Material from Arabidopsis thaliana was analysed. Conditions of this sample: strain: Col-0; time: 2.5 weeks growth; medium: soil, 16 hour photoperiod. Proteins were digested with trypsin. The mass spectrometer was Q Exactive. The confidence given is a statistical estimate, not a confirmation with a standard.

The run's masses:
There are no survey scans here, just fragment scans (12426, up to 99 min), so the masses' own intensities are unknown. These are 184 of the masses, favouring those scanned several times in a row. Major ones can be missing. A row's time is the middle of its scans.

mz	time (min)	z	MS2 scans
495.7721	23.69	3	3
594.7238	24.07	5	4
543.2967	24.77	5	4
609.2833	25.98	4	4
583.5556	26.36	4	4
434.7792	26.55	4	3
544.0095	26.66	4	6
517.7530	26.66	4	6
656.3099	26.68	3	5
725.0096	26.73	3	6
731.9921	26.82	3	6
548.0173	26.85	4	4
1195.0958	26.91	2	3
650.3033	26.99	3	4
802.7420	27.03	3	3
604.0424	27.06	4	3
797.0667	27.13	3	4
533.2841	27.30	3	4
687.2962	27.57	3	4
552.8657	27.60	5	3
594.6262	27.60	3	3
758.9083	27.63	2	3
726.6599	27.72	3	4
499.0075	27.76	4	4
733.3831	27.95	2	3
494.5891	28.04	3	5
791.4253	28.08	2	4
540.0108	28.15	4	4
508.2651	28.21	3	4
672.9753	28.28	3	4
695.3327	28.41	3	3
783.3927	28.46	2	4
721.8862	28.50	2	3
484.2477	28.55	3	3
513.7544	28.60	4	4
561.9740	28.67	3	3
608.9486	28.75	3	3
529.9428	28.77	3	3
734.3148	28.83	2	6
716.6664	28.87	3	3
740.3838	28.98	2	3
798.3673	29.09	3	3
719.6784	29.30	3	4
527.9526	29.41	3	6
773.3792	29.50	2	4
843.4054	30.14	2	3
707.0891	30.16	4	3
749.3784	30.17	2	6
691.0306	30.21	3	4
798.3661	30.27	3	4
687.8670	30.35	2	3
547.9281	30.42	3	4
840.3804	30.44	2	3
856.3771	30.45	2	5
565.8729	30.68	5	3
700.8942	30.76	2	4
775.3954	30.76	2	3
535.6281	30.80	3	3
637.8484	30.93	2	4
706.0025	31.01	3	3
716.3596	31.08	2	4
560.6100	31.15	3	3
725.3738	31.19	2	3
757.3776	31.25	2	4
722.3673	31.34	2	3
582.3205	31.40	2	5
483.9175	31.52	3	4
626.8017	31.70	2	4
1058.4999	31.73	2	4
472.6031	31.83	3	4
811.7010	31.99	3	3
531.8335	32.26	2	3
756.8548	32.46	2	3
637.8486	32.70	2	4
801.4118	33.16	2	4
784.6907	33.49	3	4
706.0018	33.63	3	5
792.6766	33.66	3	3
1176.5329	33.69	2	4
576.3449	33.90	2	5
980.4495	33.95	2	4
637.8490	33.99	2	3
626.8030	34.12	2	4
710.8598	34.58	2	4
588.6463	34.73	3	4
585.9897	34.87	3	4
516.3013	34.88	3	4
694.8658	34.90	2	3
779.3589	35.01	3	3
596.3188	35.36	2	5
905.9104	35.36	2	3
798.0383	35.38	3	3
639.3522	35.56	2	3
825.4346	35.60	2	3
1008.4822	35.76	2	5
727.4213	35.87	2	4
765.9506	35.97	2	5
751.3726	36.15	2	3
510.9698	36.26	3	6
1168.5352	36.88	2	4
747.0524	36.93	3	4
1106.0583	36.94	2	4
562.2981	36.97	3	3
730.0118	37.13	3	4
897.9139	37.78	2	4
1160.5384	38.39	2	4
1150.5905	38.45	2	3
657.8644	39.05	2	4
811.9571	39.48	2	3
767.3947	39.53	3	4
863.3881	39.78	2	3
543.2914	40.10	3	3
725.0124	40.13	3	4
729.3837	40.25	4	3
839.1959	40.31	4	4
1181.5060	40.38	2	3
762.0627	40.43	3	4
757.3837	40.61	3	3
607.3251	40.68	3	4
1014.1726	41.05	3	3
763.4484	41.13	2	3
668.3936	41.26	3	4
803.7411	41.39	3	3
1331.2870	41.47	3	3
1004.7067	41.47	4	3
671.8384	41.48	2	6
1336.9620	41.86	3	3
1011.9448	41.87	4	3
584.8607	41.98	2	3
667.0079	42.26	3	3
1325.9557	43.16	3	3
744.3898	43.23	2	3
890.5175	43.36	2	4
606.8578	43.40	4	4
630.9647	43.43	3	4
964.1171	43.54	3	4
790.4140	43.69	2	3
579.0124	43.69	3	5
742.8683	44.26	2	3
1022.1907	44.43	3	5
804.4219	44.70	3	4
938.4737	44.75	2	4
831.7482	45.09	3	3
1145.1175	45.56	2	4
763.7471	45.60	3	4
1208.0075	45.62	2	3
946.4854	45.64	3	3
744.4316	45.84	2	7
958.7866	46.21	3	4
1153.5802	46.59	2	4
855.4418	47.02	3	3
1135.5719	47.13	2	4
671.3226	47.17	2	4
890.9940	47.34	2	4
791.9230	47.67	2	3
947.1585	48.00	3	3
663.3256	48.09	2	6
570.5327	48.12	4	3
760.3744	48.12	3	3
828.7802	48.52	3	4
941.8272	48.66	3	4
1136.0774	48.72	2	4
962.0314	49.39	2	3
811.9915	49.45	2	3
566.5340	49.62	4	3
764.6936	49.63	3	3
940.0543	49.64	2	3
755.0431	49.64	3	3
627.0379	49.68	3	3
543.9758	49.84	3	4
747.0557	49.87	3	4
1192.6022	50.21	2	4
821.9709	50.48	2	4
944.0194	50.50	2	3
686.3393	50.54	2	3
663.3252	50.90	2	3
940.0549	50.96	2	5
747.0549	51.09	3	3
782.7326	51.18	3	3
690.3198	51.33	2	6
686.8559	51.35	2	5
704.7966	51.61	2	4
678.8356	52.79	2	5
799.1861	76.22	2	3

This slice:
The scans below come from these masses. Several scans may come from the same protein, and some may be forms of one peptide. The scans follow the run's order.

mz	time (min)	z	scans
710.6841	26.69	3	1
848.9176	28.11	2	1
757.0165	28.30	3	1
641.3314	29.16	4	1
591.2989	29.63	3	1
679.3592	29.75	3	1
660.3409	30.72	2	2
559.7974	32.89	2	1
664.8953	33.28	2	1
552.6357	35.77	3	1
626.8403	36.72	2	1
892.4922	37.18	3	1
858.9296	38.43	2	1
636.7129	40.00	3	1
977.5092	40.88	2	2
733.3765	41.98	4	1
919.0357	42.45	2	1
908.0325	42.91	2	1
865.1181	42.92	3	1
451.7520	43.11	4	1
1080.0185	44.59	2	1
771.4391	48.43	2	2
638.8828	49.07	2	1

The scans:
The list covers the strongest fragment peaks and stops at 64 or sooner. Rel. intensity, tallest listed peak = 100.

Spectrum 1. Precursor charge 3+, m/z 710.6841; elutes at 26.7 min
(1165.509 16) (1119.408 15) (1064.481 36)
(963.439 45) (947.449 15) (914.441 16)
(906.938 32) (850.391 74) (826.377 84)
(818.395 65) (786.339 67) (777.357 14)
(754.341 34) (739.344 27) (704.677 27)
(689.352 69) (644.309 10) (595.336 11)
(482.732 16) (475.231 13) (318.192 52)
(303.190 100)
Candidate peptides: {"FGIIKGTM[+15.9949]TTTHSYTGDQR": "99%"}
From: Glyceraldehyde-3-phosphate dehydrogenase GAPA1, chloroplastic (GAPA1, P25856) (or a close relative)
Ions assigned: 475.231 is y4; 689.352 is parent-CH4SO 3+; 704.677 is parent-H2O 3+; 739.344 is y6; 786.339 is y14 2+; 818.395 is y15-CH4SO 2+; 826.377 is y7; 850.391 is y15 2+; 906.938 is y16 2+; 914.441 is b17 2+; 963.439 is y8; 1064.481 is y9

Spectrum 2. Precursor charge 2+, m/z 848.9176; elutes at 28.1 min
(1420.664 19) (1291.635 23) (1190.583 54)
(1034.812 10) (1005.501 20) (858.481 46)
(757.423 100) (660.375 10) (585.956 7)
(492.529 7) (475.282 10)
Candidate peptides: {"LYETGQM[+15.9949]TPGQASLGK": "99%"}
From: Acyl-coenzyme A oxidase 4, peroxisomal (ACX4, Q96329)
Ions assigned: 475.282 is y5; 660.375 is y7; 757.423 is y8; 858.481 is y9; 1005.501 is y10; 1190.583 is y12; 1291.635 is y13; 1420.664 is y14

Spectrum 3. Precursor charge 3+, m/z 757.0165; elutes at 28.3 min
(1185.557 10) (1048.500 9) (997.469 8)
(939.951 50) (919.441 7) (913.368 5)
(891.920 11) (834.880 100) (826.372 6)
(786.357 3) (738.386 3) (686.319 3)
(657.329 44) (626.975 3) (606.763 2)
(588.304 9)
Candidate peptides: {"SSTDPLPEQEHEYPAPAASDK": "90%"}
From: Protochlorophyllide-dependent translocon component 52, chloroplastic (PTC52, Q8W496)
Ions assigned: 588.304 is y6; 738.386 is y8-H2O; 786.357 is y14 2+; 826.372 is y15-NH3 2+; 834.880 is y15 2+; 919.441 is y9; 939.951 is y17 2+; 997.469 is y18 2+; 1048.500 is y10; 1185.557 is y11

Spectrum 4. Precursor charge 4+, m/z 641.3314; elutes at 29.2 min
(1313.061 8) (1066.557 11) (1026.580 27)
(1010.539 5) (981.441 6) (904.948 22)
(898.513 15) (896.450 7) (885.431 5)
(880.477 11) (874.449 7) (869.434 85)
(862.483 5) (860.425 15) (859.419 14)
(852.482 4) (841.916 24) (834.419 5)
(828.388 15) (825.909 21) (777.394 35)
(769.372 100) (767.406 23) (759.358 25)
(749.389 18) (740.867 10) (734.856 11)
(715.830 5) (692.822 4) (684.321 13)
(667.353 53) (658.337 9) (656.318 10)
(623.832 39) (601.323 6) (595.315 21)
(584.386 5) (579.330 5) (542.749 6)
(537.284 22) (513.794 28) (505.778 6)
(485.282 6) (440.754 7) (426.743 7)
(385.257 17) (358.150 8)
Candidate peptides: {"KAHELSTIEGYSGYGAEQGAKPLR": "99%"}
From: LL-diaminopimelate aminotransferase, chloroplastic (DAP, Q93ZN9)
Ions assigned: 385.257 is y3; 440.754 is b8 2+; 485.282 is y9 2+; 513.794 is y10 2+; 579.330 is b5; 584.386 is y5; 595.315 is y11 2+; 623.832 is y12 2+; 658.337 is y13-H2O 2+; 667.353 is y13 2+; 749.389 is b7-H2O; 767.406 is b7; 777.394 is y15 2+; 841.916 is y16 2+; 862.483 is b8-H2O; 880.477 is b8; 898.513 is y8; 981.441 is b19-NH3 2+; 1026.580 is y10; 1066.557 is b10

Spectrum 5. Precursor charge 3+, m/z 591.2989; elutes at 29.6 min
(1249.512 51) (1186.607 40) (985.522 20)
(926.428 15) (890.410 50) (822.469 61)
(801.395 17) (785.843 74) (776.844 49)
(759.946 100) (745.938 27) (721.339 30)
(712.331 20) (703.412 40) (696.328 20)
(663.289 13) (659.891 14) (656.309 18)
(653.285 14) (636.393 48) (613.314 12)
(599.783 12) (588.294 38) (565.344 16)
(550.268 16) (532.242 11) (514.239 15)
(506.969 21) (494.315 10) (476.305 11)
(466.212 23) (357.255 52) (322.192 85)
Candidate peptides: {"VATGQENSYWAAHPLK": "99%"}
From: Carbon catabolite repressor protein 4 homolog 3 (CCR4-3, Q9LS39)
Ions assigned: 357.255 is y3; 476.305 is y4-H2O; 494.315 is y4; 565.344 is y5; 636.393 is y6; 801.395 is y14 2+; 822.469 is y7; 985.522 is y8; 1186.607 is y10

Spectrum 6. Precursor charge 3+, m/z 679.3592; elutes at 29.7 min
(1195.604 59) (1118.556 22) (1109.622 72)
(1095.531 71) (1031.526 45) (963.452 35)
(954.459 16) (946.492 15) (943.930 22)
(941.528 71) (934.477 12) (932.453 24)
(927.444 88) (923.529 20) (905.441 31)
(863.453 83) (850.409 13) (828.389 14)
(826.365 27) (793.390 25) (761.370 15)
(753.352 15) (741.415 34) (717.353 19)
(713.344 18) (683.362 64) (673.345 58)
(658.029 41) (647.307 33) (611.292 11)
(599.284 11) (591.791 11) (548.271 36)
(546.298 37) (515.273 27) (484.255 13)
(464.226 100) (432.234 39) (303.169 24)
Candidate peptides: {"KPLSISDLSPAPM[+15.9949]HGSNLR": "90%"}
From: Arogenate dehydratase 3, chloroplastic (ADT3, Q9ZUY3)
Ions assigned: 464.226 is y8 2+; 546.298 is y5; 548.271 is y10 2+; 591.791 is y11 2+; 673.345 is parent-H2O 3+; 683.362 is y6; 741.415 is b7; 927.444 is y8; 934.477 is y9-CH4SO; 941.528 is b9; 1095.531 is y10; 1109.622 is b11

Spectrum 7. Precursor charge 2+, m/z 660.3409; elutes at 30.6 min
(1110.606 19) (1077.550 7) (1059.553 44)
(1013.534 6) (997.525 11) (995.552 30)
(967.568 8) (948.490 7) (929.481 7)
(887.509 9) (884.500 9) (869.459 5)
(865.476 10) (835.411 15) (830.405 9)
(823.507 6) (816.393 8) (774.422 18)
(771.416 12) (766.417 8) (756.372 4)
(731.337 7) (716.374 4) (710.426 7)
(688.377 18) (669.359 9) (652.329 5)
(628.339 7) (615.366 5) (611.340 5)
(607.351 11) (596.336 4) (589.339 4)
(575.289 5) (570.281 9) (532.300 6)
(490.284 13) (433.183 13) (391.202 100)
Candidate peptides: {"LM[+15.9949]GDLGQVVPM[+15.9949]K": "99%"}
From: NADH dehydrogenase [ubiquinone] 1 alpha subcomplex subunit 9, mitochondrial (At2g20360, Q9SK66)
Ions assigned: 391.202 is y3; 433.183 is b4; 589.339 is y5; 628.339 is parent-CH4SO 2+; 710.426 is y7-CH4SO; 731.337 is b7; 766.417 is b8-CH4SO; 774.422 is y7; 823.507 is y8-CH4SO; 830.405 is b8; 865.476 is b9-CH4SO; 887.509 is y8; 929.481 is b9; 995.552 is y10-CH4SO; 1059.553 is y10

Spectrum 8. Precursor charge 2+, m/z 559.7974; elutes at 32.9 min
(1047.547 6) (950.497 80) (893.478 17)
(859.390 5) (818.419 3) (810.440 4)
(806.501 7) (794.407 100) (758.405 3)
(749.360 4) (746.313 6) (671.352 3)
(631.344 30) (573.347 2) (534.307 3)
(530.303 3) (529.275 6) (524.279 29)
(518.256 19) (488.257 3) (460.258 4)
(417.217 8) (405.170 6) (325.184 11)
Candidate peptides: {"APGVYIIDDR": "99%"}
From: aspartate-semialdehyde dehydrogenase (Q9LQU9)
Ions assigned: 325.184 is b4; 405.170 is y3; 417.217 is internal-PGVY; 460.258 is a5; 488.257 is b5; 518.256 is y4; 524.279 is y9 2+; 530.303 is internal-PGVYI; 631.344 is y5; 794.407 is y6; 893.478 is y7; 950.497 is y8; 1047.547 is y9

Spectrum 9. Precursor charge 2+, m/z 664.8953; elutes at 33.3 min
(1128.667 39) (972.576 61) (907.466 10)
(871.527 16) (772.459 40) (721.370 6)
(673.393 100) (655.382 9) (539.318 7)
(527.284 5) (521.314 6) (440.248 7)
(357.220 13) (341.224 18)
Candidate peptides: {"SIGVTVVPITNTK": "90%"}
From: Jacalin-related lectin 23 (JAL23, O80948)
Ions assigned: 440.248 is b5-H2O; 527.284 is internal-PITNT; 539.318 is b6-H2O; 655.382 is y6-H2O; 673.393 is y6; 772.459 is y7; 871.527 is y8; 972.576 is y9; 1128.667 is y11

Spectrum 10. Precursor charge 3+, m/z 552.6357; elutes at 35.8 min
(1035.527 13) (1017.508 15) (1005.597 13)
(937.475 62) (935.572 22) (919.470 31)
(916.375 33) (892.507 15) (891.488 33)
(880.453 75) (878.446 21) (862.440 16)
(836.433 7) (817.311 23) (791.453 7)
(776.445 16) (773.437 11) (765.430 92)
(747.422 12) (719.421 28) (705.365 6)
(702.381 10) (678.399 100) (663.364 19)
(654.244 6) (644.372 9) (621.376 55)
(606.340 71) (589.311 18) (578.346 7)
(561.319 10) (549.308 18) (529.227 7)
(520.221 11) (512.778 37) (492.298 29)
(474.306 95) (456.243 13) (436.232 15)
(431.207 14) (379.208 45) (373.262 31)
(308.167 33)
Candidate peptides: {"GLHAINLGDSGFTVVR": "99%"}
From: Probable protein phosphatase 2C 80 (At5g66720, Q9LVQ8)
Ions assigned: 308.167 is b3; 373.262 is y3; 379.208 is b4; 436.232 is internal-HAIN; 474.306 is y4; 492.298 is b5; 578.346 is a6; 589.311 is b6-NH3; 606.340 is b6; 621.376 is y5; 678.399 is y6; 719.421 is b7; 747.422 is y7-H2O; 765.430 is y7; 776.445 is b8; 862.440 is y8-H2O; 880.453 is y8; 891.488 is b9; 919.470 is y9-H2O; 937.475 is y9; 1017.508 is b11-H2O; 1035.527 is b11

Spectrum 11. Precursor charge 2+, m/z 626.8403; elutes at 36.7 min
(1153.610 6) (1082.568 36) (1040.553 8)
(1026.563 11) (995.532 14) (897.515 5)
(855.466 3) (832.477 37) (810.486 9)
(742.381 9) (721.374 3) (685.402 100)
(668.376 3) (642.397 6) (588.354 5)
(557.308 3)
Candidate peptides: {"VASYFPSVNLR": "99%"}
From: Protein MANNAN SYNTHESIS-RELATED 1 (MSR1, Q9LU40)
Ions assigned: 588.354 is y5; 668.376 is y6-NH3; 685.402 is y6; 832.477 is y7; 995.532 is y8; 1082.568 is y9; 1153.610 is y10

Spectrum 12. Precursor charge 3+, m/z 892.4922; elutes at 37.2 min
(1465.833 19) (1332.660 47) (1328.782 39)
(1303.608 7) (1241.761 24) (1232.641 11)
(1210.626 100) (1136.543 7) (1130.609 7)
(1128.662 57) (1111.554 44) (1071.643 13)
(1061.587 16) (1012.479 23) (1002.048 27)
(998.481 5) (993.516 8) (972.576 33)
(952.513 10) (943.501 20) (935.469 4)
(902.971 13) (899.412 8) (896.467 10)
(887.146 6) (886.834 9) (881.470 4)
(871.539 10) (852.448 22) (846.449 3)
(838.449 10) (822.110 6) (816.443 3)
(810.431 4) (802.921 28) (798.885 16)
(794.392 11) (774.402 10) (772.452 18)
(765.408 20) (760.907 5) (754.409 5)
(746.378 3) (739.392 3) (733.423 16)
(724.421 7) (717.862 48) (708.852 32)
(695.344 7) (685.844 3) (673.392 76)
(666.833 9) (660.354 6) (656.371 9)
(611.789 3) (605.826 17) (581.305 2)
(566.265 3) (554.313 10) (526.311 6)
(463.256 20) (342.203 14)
Against scan 9, the neutral mass is about 1346.68 Da heavier. Recurring here: that scan's y6, y7, y8, y9 and y11.
Candidate peptides: {"IVGFHGQASDVVHSIGVTVVPITNTK": "99%"}
From: Jacalin-related lectin 23 (JAL23, O80948)
Ions assigned: 463.256 is y4; 554.313 is b5; 605.826 is b12 2+; 656.371 is y6-NH3; 673.392 is y6; 708.852 is b14-H2O 2+; 717.862 is b14 2+; 724.421 is y14-H2O 2+; 733.423 is y14 2+; 739.392 is b7; 765.408 is b15-H2O 2+; 772.452 is y7; 774.402 is b15 2+; 794.392 is b16-NH3 2+; 802.921 is b16 2+; 810.431 is b8; 852.448 is b17 2+; 871.539 is y8; 902.971 is b18 2+; 943.501 is b19-H2O 2+; 952.513 is b19 2+; 972.576 is y9; 993.516 is b20-NH3 2+; 1002.048 is b20 2+; 1012.479 is b10; 1061.587 is y21 2+; 1071.643 is y10; 1111.554 is b11; 1128.662 is y11; 1210.626 is b12; 1241.761 is y12; 1328.782 is y13; 1465.833 is y14

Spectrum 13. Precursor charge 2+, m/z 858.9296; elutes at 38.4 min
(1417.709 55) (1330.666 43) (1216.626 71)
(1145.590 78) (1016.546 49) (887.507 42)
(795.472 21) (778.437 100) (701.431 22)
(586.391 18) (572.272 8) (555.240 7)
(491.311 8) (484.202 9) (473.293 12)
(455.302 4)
Candidate peptides: {"ADISNAEEWDLQVVK": "99%"}
From: Expressed protein (At2g44640, O80503)
Ions assigned: 455.302 is y4-H2O; 484.202 is b5-NH3; 555.240 is b6-NH3; 572.272 is b6; 586.391 is y5; 701.431 is y6; 887.507 is y7; 1016.546 is y8; 1145.590 is y9; 1216.626 is y10; 1330.666 is y11; 1417.709 is y12

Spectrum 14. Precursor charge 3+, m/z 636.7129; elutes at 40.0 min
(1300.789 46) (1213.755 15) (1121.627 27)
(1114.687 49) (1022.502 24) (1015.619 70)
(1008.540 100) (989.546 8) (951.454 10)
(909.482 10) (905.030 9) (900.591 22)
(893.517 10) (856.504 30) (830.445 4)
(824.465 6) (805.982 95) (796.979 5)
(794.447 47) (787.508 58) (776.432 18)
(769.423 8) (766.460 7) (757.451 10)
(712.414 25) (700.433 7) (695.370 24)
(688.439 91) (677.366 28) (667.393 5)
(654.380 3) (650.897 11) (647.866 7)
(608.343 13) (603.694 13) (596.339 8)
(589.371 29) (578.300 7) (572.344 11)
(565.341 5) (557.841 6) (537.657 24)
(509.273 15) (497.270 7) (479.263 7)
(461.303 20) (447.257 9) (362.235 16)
Candidate peptides: {"VPTPNVSVVDLVVQVSKK": "99%"}
From: Glyceraldehyde-3-phosphate dehydrogenase GAPA1, chloroplastic (GAPA1, P25856) (or a close relative)
Ions assigned: 497.270 is internal-PNVSV; 509.273 is b5; 537.657 is y15 3+; 557.841 is y10 2+; 572.344 is y5-NH3; 589.371 is y5; 596.339 is internal-PNVSVV; 603.694 is y17 3+; 608.343 is b6; 650.897 is y12 2+; 677.366 is b7-H2O; 688.439 is y6; 695.370 is b7; 700.433 is y13 2+; 757.451 is y14 2+; 776.432 is b8-H2O; 787.508 is y7; 794.447 is b8; 796.979 is y15-H2O 2+; 805.982 is y15 2+; 856.504 is y16 2+; 893.517 is b9; 900.591 is y8; 905.030 is y17 2+; 1008.540 is b10; 1015.619 is y9; 1114.687 is y10; 1121.627 is b11; 1213.755 is y11; 1300.789 is y12

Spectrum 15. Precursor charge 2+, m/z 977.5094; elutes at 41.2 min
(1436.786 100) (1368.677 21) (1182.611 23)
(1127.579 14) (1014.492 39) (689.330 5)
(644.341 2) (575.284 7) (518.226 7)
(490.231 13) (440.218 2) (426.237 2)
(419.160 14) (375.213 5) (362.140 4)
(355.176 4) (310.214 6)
Candidate peptides: {"M[+15.9949]VDGVPLVIPEVNPEAMK": "90%"}
From: aspartate-semialdehyde dehydrogenase (Q9LQU9)
Ions assigned: 310.214 is internal-VPL; 362.140 is b3; 419.160 is b4; 440.218 is internal-PEVN; 490.231 is a5; 518.226 is b5; 575.284 is y5; 689.330 is y6; 1014.492 is y9; 1127.579 is y10; 1436.786 is y13

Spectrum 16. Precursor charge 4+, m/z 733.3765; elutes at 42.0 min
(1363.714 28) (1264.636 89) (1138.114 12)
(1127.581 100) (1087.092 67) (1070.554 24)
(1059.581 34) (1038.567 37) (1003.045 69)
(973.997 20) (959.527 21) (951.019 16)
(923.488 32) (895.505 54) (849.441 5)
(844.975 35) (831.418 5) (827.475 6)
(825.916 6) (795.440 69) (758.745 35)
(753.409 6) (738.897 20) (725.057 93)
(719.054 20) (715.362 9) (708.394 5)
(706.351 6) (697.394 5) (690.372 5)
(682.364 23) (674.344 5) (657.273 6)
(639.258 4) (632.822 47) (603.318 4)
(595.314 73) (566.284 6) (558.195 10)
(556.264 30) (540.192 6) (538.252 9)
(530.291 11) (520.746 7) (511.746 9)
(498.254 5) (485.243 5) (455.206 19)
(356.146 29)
Candidate peptides: {"DSPEEVTPASQTVLLVHGFGASIPHWR": "99%"}
From: Alpha/beta-Hydrolases superfamily protein (CLD1, F4KBJ3)
Ions assigned: 356.146 is internal-PEE; 498.254 is y3; 540.192 is b5-H2O; 556.264 is internal-PEEVT; 595.314 is y4; 632.822 is y11 2+; 639.258 is b6-H2O; 657.273 is b6; 682.364 is y12 2+; 708.394 is y5; 725.057 is y20 3+; 738.897 is y13 2+; 758.745 is y21 3+; 795.440 is y6; 844.975 is y15 2+; 849.441 is y7-NH3; 895.505 is y16 2+; 923.488 is y8; 951.019 is y17-NH3 2+; 959.527 is y17 2+; 1003.045 is y18 2+; 1038.567 is y19 2+; 1070.554 is y9; 1087.092 is y20 2+; 1127.581 is y10; 1264.636 is y11; 1363.714 is y12

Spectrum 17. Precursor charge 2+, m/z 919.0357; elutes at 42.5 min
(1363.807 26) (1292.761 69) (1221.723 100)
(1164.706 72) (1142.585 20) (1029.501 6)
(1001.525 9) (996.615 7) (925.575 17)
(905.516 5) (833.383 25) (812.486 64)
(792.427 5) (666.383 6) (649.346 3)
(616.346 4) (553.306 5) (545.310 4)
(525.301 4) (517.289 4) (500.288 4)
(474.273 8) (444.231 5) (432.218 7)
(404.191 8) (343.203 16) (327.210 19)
Candidate peptides: {"VINFAAGPAALPENVLLK": "90%"}
From: Phosphoserine aminotransferase 2, chloroplastic (PSAT2, Q9SHP0)
Ions assigned: 404.191 is internal-NFAA; 474.273 is b4; 545.310 is b5; 616.346 is b6; 666.383 is internal-PENVLL; 812.486 is y7; 925.575 is y8; 996.615 is y9; 1164.706 is y11; 1221.723 is y12; 1292.761 is y13; 1363.807 is y14

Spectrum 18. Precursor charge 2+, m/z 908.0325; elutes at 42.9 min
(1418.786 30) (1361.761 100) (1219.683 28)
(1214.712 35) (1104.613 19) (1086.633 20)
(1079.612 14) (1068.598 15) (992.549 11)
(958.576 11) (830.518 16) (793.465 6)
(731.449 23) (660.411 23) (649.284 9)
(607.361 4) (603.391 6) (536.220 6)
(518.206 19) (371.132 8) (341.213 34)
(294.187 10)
Candidate peptides: {"LNLIFQQQVAGPIVFK": "99%"}
From: Expressed protein (At2g44640, O80503)
Ions assigned: 603.391 is y5; 660.411 is y6; 731.449 is y7; 830.518 is y8; 958.576 is y9; 1086.633 is y10; 1361.761 is y12

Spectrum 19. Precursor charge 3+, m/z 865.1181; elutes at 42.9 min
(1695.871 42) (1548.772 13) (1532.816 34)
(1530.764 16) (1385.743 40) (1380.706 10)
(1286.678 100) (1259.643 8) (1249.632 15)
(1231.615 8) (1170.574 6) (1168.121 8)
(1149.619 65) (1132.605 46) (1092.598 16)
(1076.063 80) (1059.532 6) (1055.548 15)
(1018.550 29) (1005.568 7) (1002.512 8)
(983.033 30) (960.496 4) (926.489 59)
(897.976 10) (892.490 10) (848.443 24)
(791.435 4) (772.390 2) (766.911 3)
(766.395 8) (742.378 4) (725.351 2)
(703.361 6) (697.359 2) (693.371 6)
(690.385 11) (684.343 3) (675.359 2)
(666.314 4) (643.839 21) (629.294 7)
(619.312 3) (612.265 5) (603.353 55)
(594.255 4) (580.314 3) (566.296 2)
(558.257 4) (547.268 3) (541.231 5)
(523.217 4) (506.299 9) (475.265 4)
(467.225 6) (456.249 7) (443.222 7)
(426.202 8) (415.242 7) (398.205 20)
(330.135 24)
Candidate peptides: {"SGNALDALGVYFVHGSLTTSPPVYK": "99%"}
From: Jacalin-related lectin 23 (JAL23, O80948)
Ions assigned: 426.202 is b5-NH3; 443.222 is b5; 506.299 is y4; 541.231 is b6-NH3; 547.268 is internal-YFVH; 558.257 is b6; 603.353 is y5; 612.265 is b7-NH3; 629.294 is b7; 643.839 is y12 2+; 690.385 is y6; 693.371 is y13 2+; 725.351 is b8-NH3; 742.378 is b8; 766.911 is y14 2+; 791.435 is y7; 848.443 is y15 2+; 892.490 is y8; 897.976 is y16 2+; 926.489 is y17 2+; 983.033 is y18 2+; 1005.568 is y9; 1018.550 is y19 2+; 1076.063 is y20 2+; 1092.598 is y10; 1132.605 is y21 2+; 1149.619 is y11; 1168.121 is y22 2+; 1286.678 is y12; 1385.743 is y13; 1532.816 is y14; 1695.871 is y15

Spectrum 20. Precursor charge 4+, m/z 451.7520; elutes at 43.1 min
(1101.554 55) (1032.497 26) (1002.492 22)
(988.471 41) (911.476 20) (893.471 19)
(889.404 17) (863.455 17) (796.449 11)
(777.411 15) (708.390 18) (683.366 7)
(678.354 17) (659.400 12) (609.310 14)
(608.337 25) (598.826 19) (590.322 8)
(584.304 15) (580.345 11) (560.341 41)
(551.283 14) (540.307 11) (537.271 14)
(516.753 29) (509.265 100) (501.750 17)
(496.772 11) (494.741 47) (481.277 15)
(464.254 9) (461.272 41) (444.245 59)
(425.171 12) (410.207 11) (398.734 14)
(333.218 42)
Against scan 14, this peptide measures about 104.14 Da lighter. Recurring here: that scan's b5 and b6. Moved by the same mass, divided by the ion's charge: scan 14's y9 to 911.476 (y8 here), y12 2+ to 598.826 (y11 2+ here).
Candidate peptides: {"VPTPNVSVVDLVVQVSK + an aluminium ion in place of three protons (+23.958 Da) (site open)": "90%"}
From: Glyceraldehyde-3-phosphate dehydrogenase GAPA1, chloroplastic (GAPA1, P25856) (or a close relative)
Ions assigned: 333.218 is y3; 444.245 is y4-NH3; 461.272 is y4; 481.277 is a5; 496.772 is y9-H2O 2+; 509.265 is b5; 560.341 is y5; 580.345 is a6; 590.322 is b6-H2O; 598.826 is y11 2+; 608.337 is b6; 659.400 is y6; 678.354 is b7-NH3; 777.411 is b8-NH3; 893.471 is y8-H2O; 911.476 is y8; 1032.497 is b10

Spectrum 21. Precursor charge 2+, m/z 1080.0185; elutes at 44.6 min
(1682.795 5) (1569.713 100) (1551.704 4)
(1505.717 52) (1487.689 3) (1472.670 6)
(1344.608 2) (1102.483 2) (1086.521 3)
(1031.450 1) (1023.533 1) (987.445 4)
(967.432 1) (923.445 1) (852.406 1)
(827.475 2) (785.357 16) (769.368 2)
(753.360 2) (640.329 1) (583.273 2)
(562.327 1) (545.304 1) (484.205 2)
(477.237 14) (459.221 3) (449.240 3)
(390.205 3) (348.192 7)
Candidate peptides: {"SIFEIPGAEEVAM[+15.9949]ETASFSK": "90%"}
From: LL-diaminopimelate aminotransferase, chloroplastic (DAP, Q93ZN9)
Ions assigned: 348.192 is b3; 390.205 is internal-IFE; 449.240 is a4; 459.221 is b4-H2O; 477.237 is b4; 484.205 is internal-PGAEE; 583.273 is internal-PGAEEV; 640.329 is y6; 753.360 is y15-CH4SO 2+; 769.368 is y7; 785.357 is y15 2+; 852.406 is y8-CH4SO; 923.445 is y9-CH4SO; 987.445 is y9; 1086.521 is y10; 1344.608 is y12; 1472.670 is y14; 1505.717 is y15-CH4SO; 1551.704 is y15-H2O; 1569.713 is y15; 1682.795 is y16

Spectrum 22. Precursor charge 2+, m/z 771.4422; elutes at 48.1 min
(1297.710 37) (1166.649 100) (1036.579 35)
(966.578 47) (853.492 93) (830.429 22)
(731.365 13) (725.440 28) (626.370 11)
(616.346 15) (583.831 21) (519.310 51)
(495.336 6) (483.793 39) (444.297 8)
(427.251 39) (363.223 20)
Candidate peptides: {"KGAALNAVQIAEMLL": "99%"}
From: aspartate-semialdehyde dehydrogenase (Q9LQU9)
Ions assigned: 363.223 is b8 2+; 427.251 is b9 2+; 483.793 is b10 2+; 519.310 is b11 2+; 583.831 is b12 2+; 626.370 is b7; 725.440 is b8; 853.492 is b9; 966.578 is b10; 1166.649 is b12; 1297.710 is b13

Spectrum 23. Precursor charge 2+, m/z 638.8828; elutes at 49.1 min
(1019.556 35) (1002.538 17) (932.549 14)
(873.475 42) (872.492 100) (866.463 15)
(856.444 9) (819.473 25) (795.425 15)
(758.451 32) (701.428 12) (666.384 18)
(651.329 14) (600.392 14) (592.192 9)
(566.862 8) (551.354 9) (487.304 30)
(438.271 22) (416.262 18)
Candidate peptides: no reliable match

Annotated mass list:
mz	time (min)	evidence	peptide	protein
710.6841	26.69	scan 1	FGIIKGTM[+15.9949]TTTHSYTGDQR	GAPA1 (or a close relative)
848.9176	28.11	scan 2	LYETGQM[+15.9949]TPGQASLGK	ACX4
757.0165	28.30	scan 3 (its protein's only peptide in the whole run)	SSTDPLPEQEHEYPAPAASDK	PTC52 (rests on one peptide)
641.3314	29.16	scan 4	KAHELSTIEGYSGYGAEQGAKPLR	DAP
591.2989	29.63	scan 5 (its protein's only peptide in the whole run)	VATGQENSYWAAHPLK	CCR4-3 (rests on one peptide)
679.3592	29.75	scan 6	KPLSISDLSPAPM[+15.9949]HGSNLR	ADT3
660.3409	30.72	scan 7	LM[+15.9949]GDLGQVVPM[+15.9949]K	At2g20360
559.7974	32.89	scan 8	APGVYIIDDR	aspartate-semialdehyde dehydrogenase (Q9LQU9)
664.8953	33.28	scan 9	SIGVTVVPITNTK	JAL23
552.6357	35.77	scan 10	GLHAINLGDSGFTVVR	At5g66720
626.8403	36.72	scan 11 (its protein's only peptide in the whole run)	VASYFPSVNLR	MSR1 (rests on one peptide)
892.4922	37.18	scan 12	IVGFHGQASDVVHSIGVTVVPITNTK	JAL23
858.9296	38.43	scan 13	ADISNAEEWDLQVVK	Expressed protein (O80503)
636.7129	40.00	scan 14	VPTPNVSVVDLVVQVSKK	GAPA1 (or a close relative)
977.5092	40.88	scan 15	M[+15.9949]VDGVPLVIPEVNPEAMK	aspartate-semialdehyde dehydrogenase (Q9LQU9)
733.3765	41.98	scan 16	DSPEEVTPASQTVLLVHGFGASIPHWR	CLD1
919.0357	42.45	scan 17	VINFAAGPAALPENVLLK	PSAT2
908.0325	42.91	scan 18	LNLIFQQQVAGPIVFK	Expressed protein (O80503)
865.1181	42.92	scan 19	SGNALDALGVYFVHGSLTTSPPVYK	JAL23
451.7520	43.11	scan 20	VPTPNVSVVDLVVQVSK plus an aluminium ion in place of three protons (+23.958 Da), site not determined	GAPA1 (or a close relative)
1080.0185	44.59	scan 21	SIFEIPGAEEVAM[+15.9949]ETASFSK	DAP
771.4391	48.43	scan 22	KGAALNAVQIAEMLL	aspartate-semialdehyde dehydrogenase (Q9LQU9)
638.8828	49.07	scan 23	unassigned	-

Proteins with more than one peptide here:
- Scans 1, 14 and 20: 3 peptides of Glyceraldehyde-3-phosphate dehydrogenase GAPA1, chloroplastic (GAPA1, P25856). These scans cover residues 229-247 and 295-312 of its 396 residues. Each could also come from a close relative.
- Scans 4 and 21: 2 peptides of LL-diaminopimelate aminotransferase, chloroplastic (DAP, Q93ZN9). These scans cover residues 116-139 and 286-305 of its 461 residues.
- Scans 8, 15 and 22: 3 peptides of aspartate-semialdehyde dehydrogenase (Q9LQU9). These scans cover residues 459-476, 662-671 and 716-730 of its 730 residues.
- Scans 9, 12 and 19: 3 peptides of Jacalin-related lectin 23 (JAL23, O80948). These scans cover residues 140-164 and 434-459 of its 459 residues.
- Scans 13 and 18: 2 peptides of Expressed protein (At2g44640, O80503). These scans cover residues 110-124 and 385-400 of its 451 residues.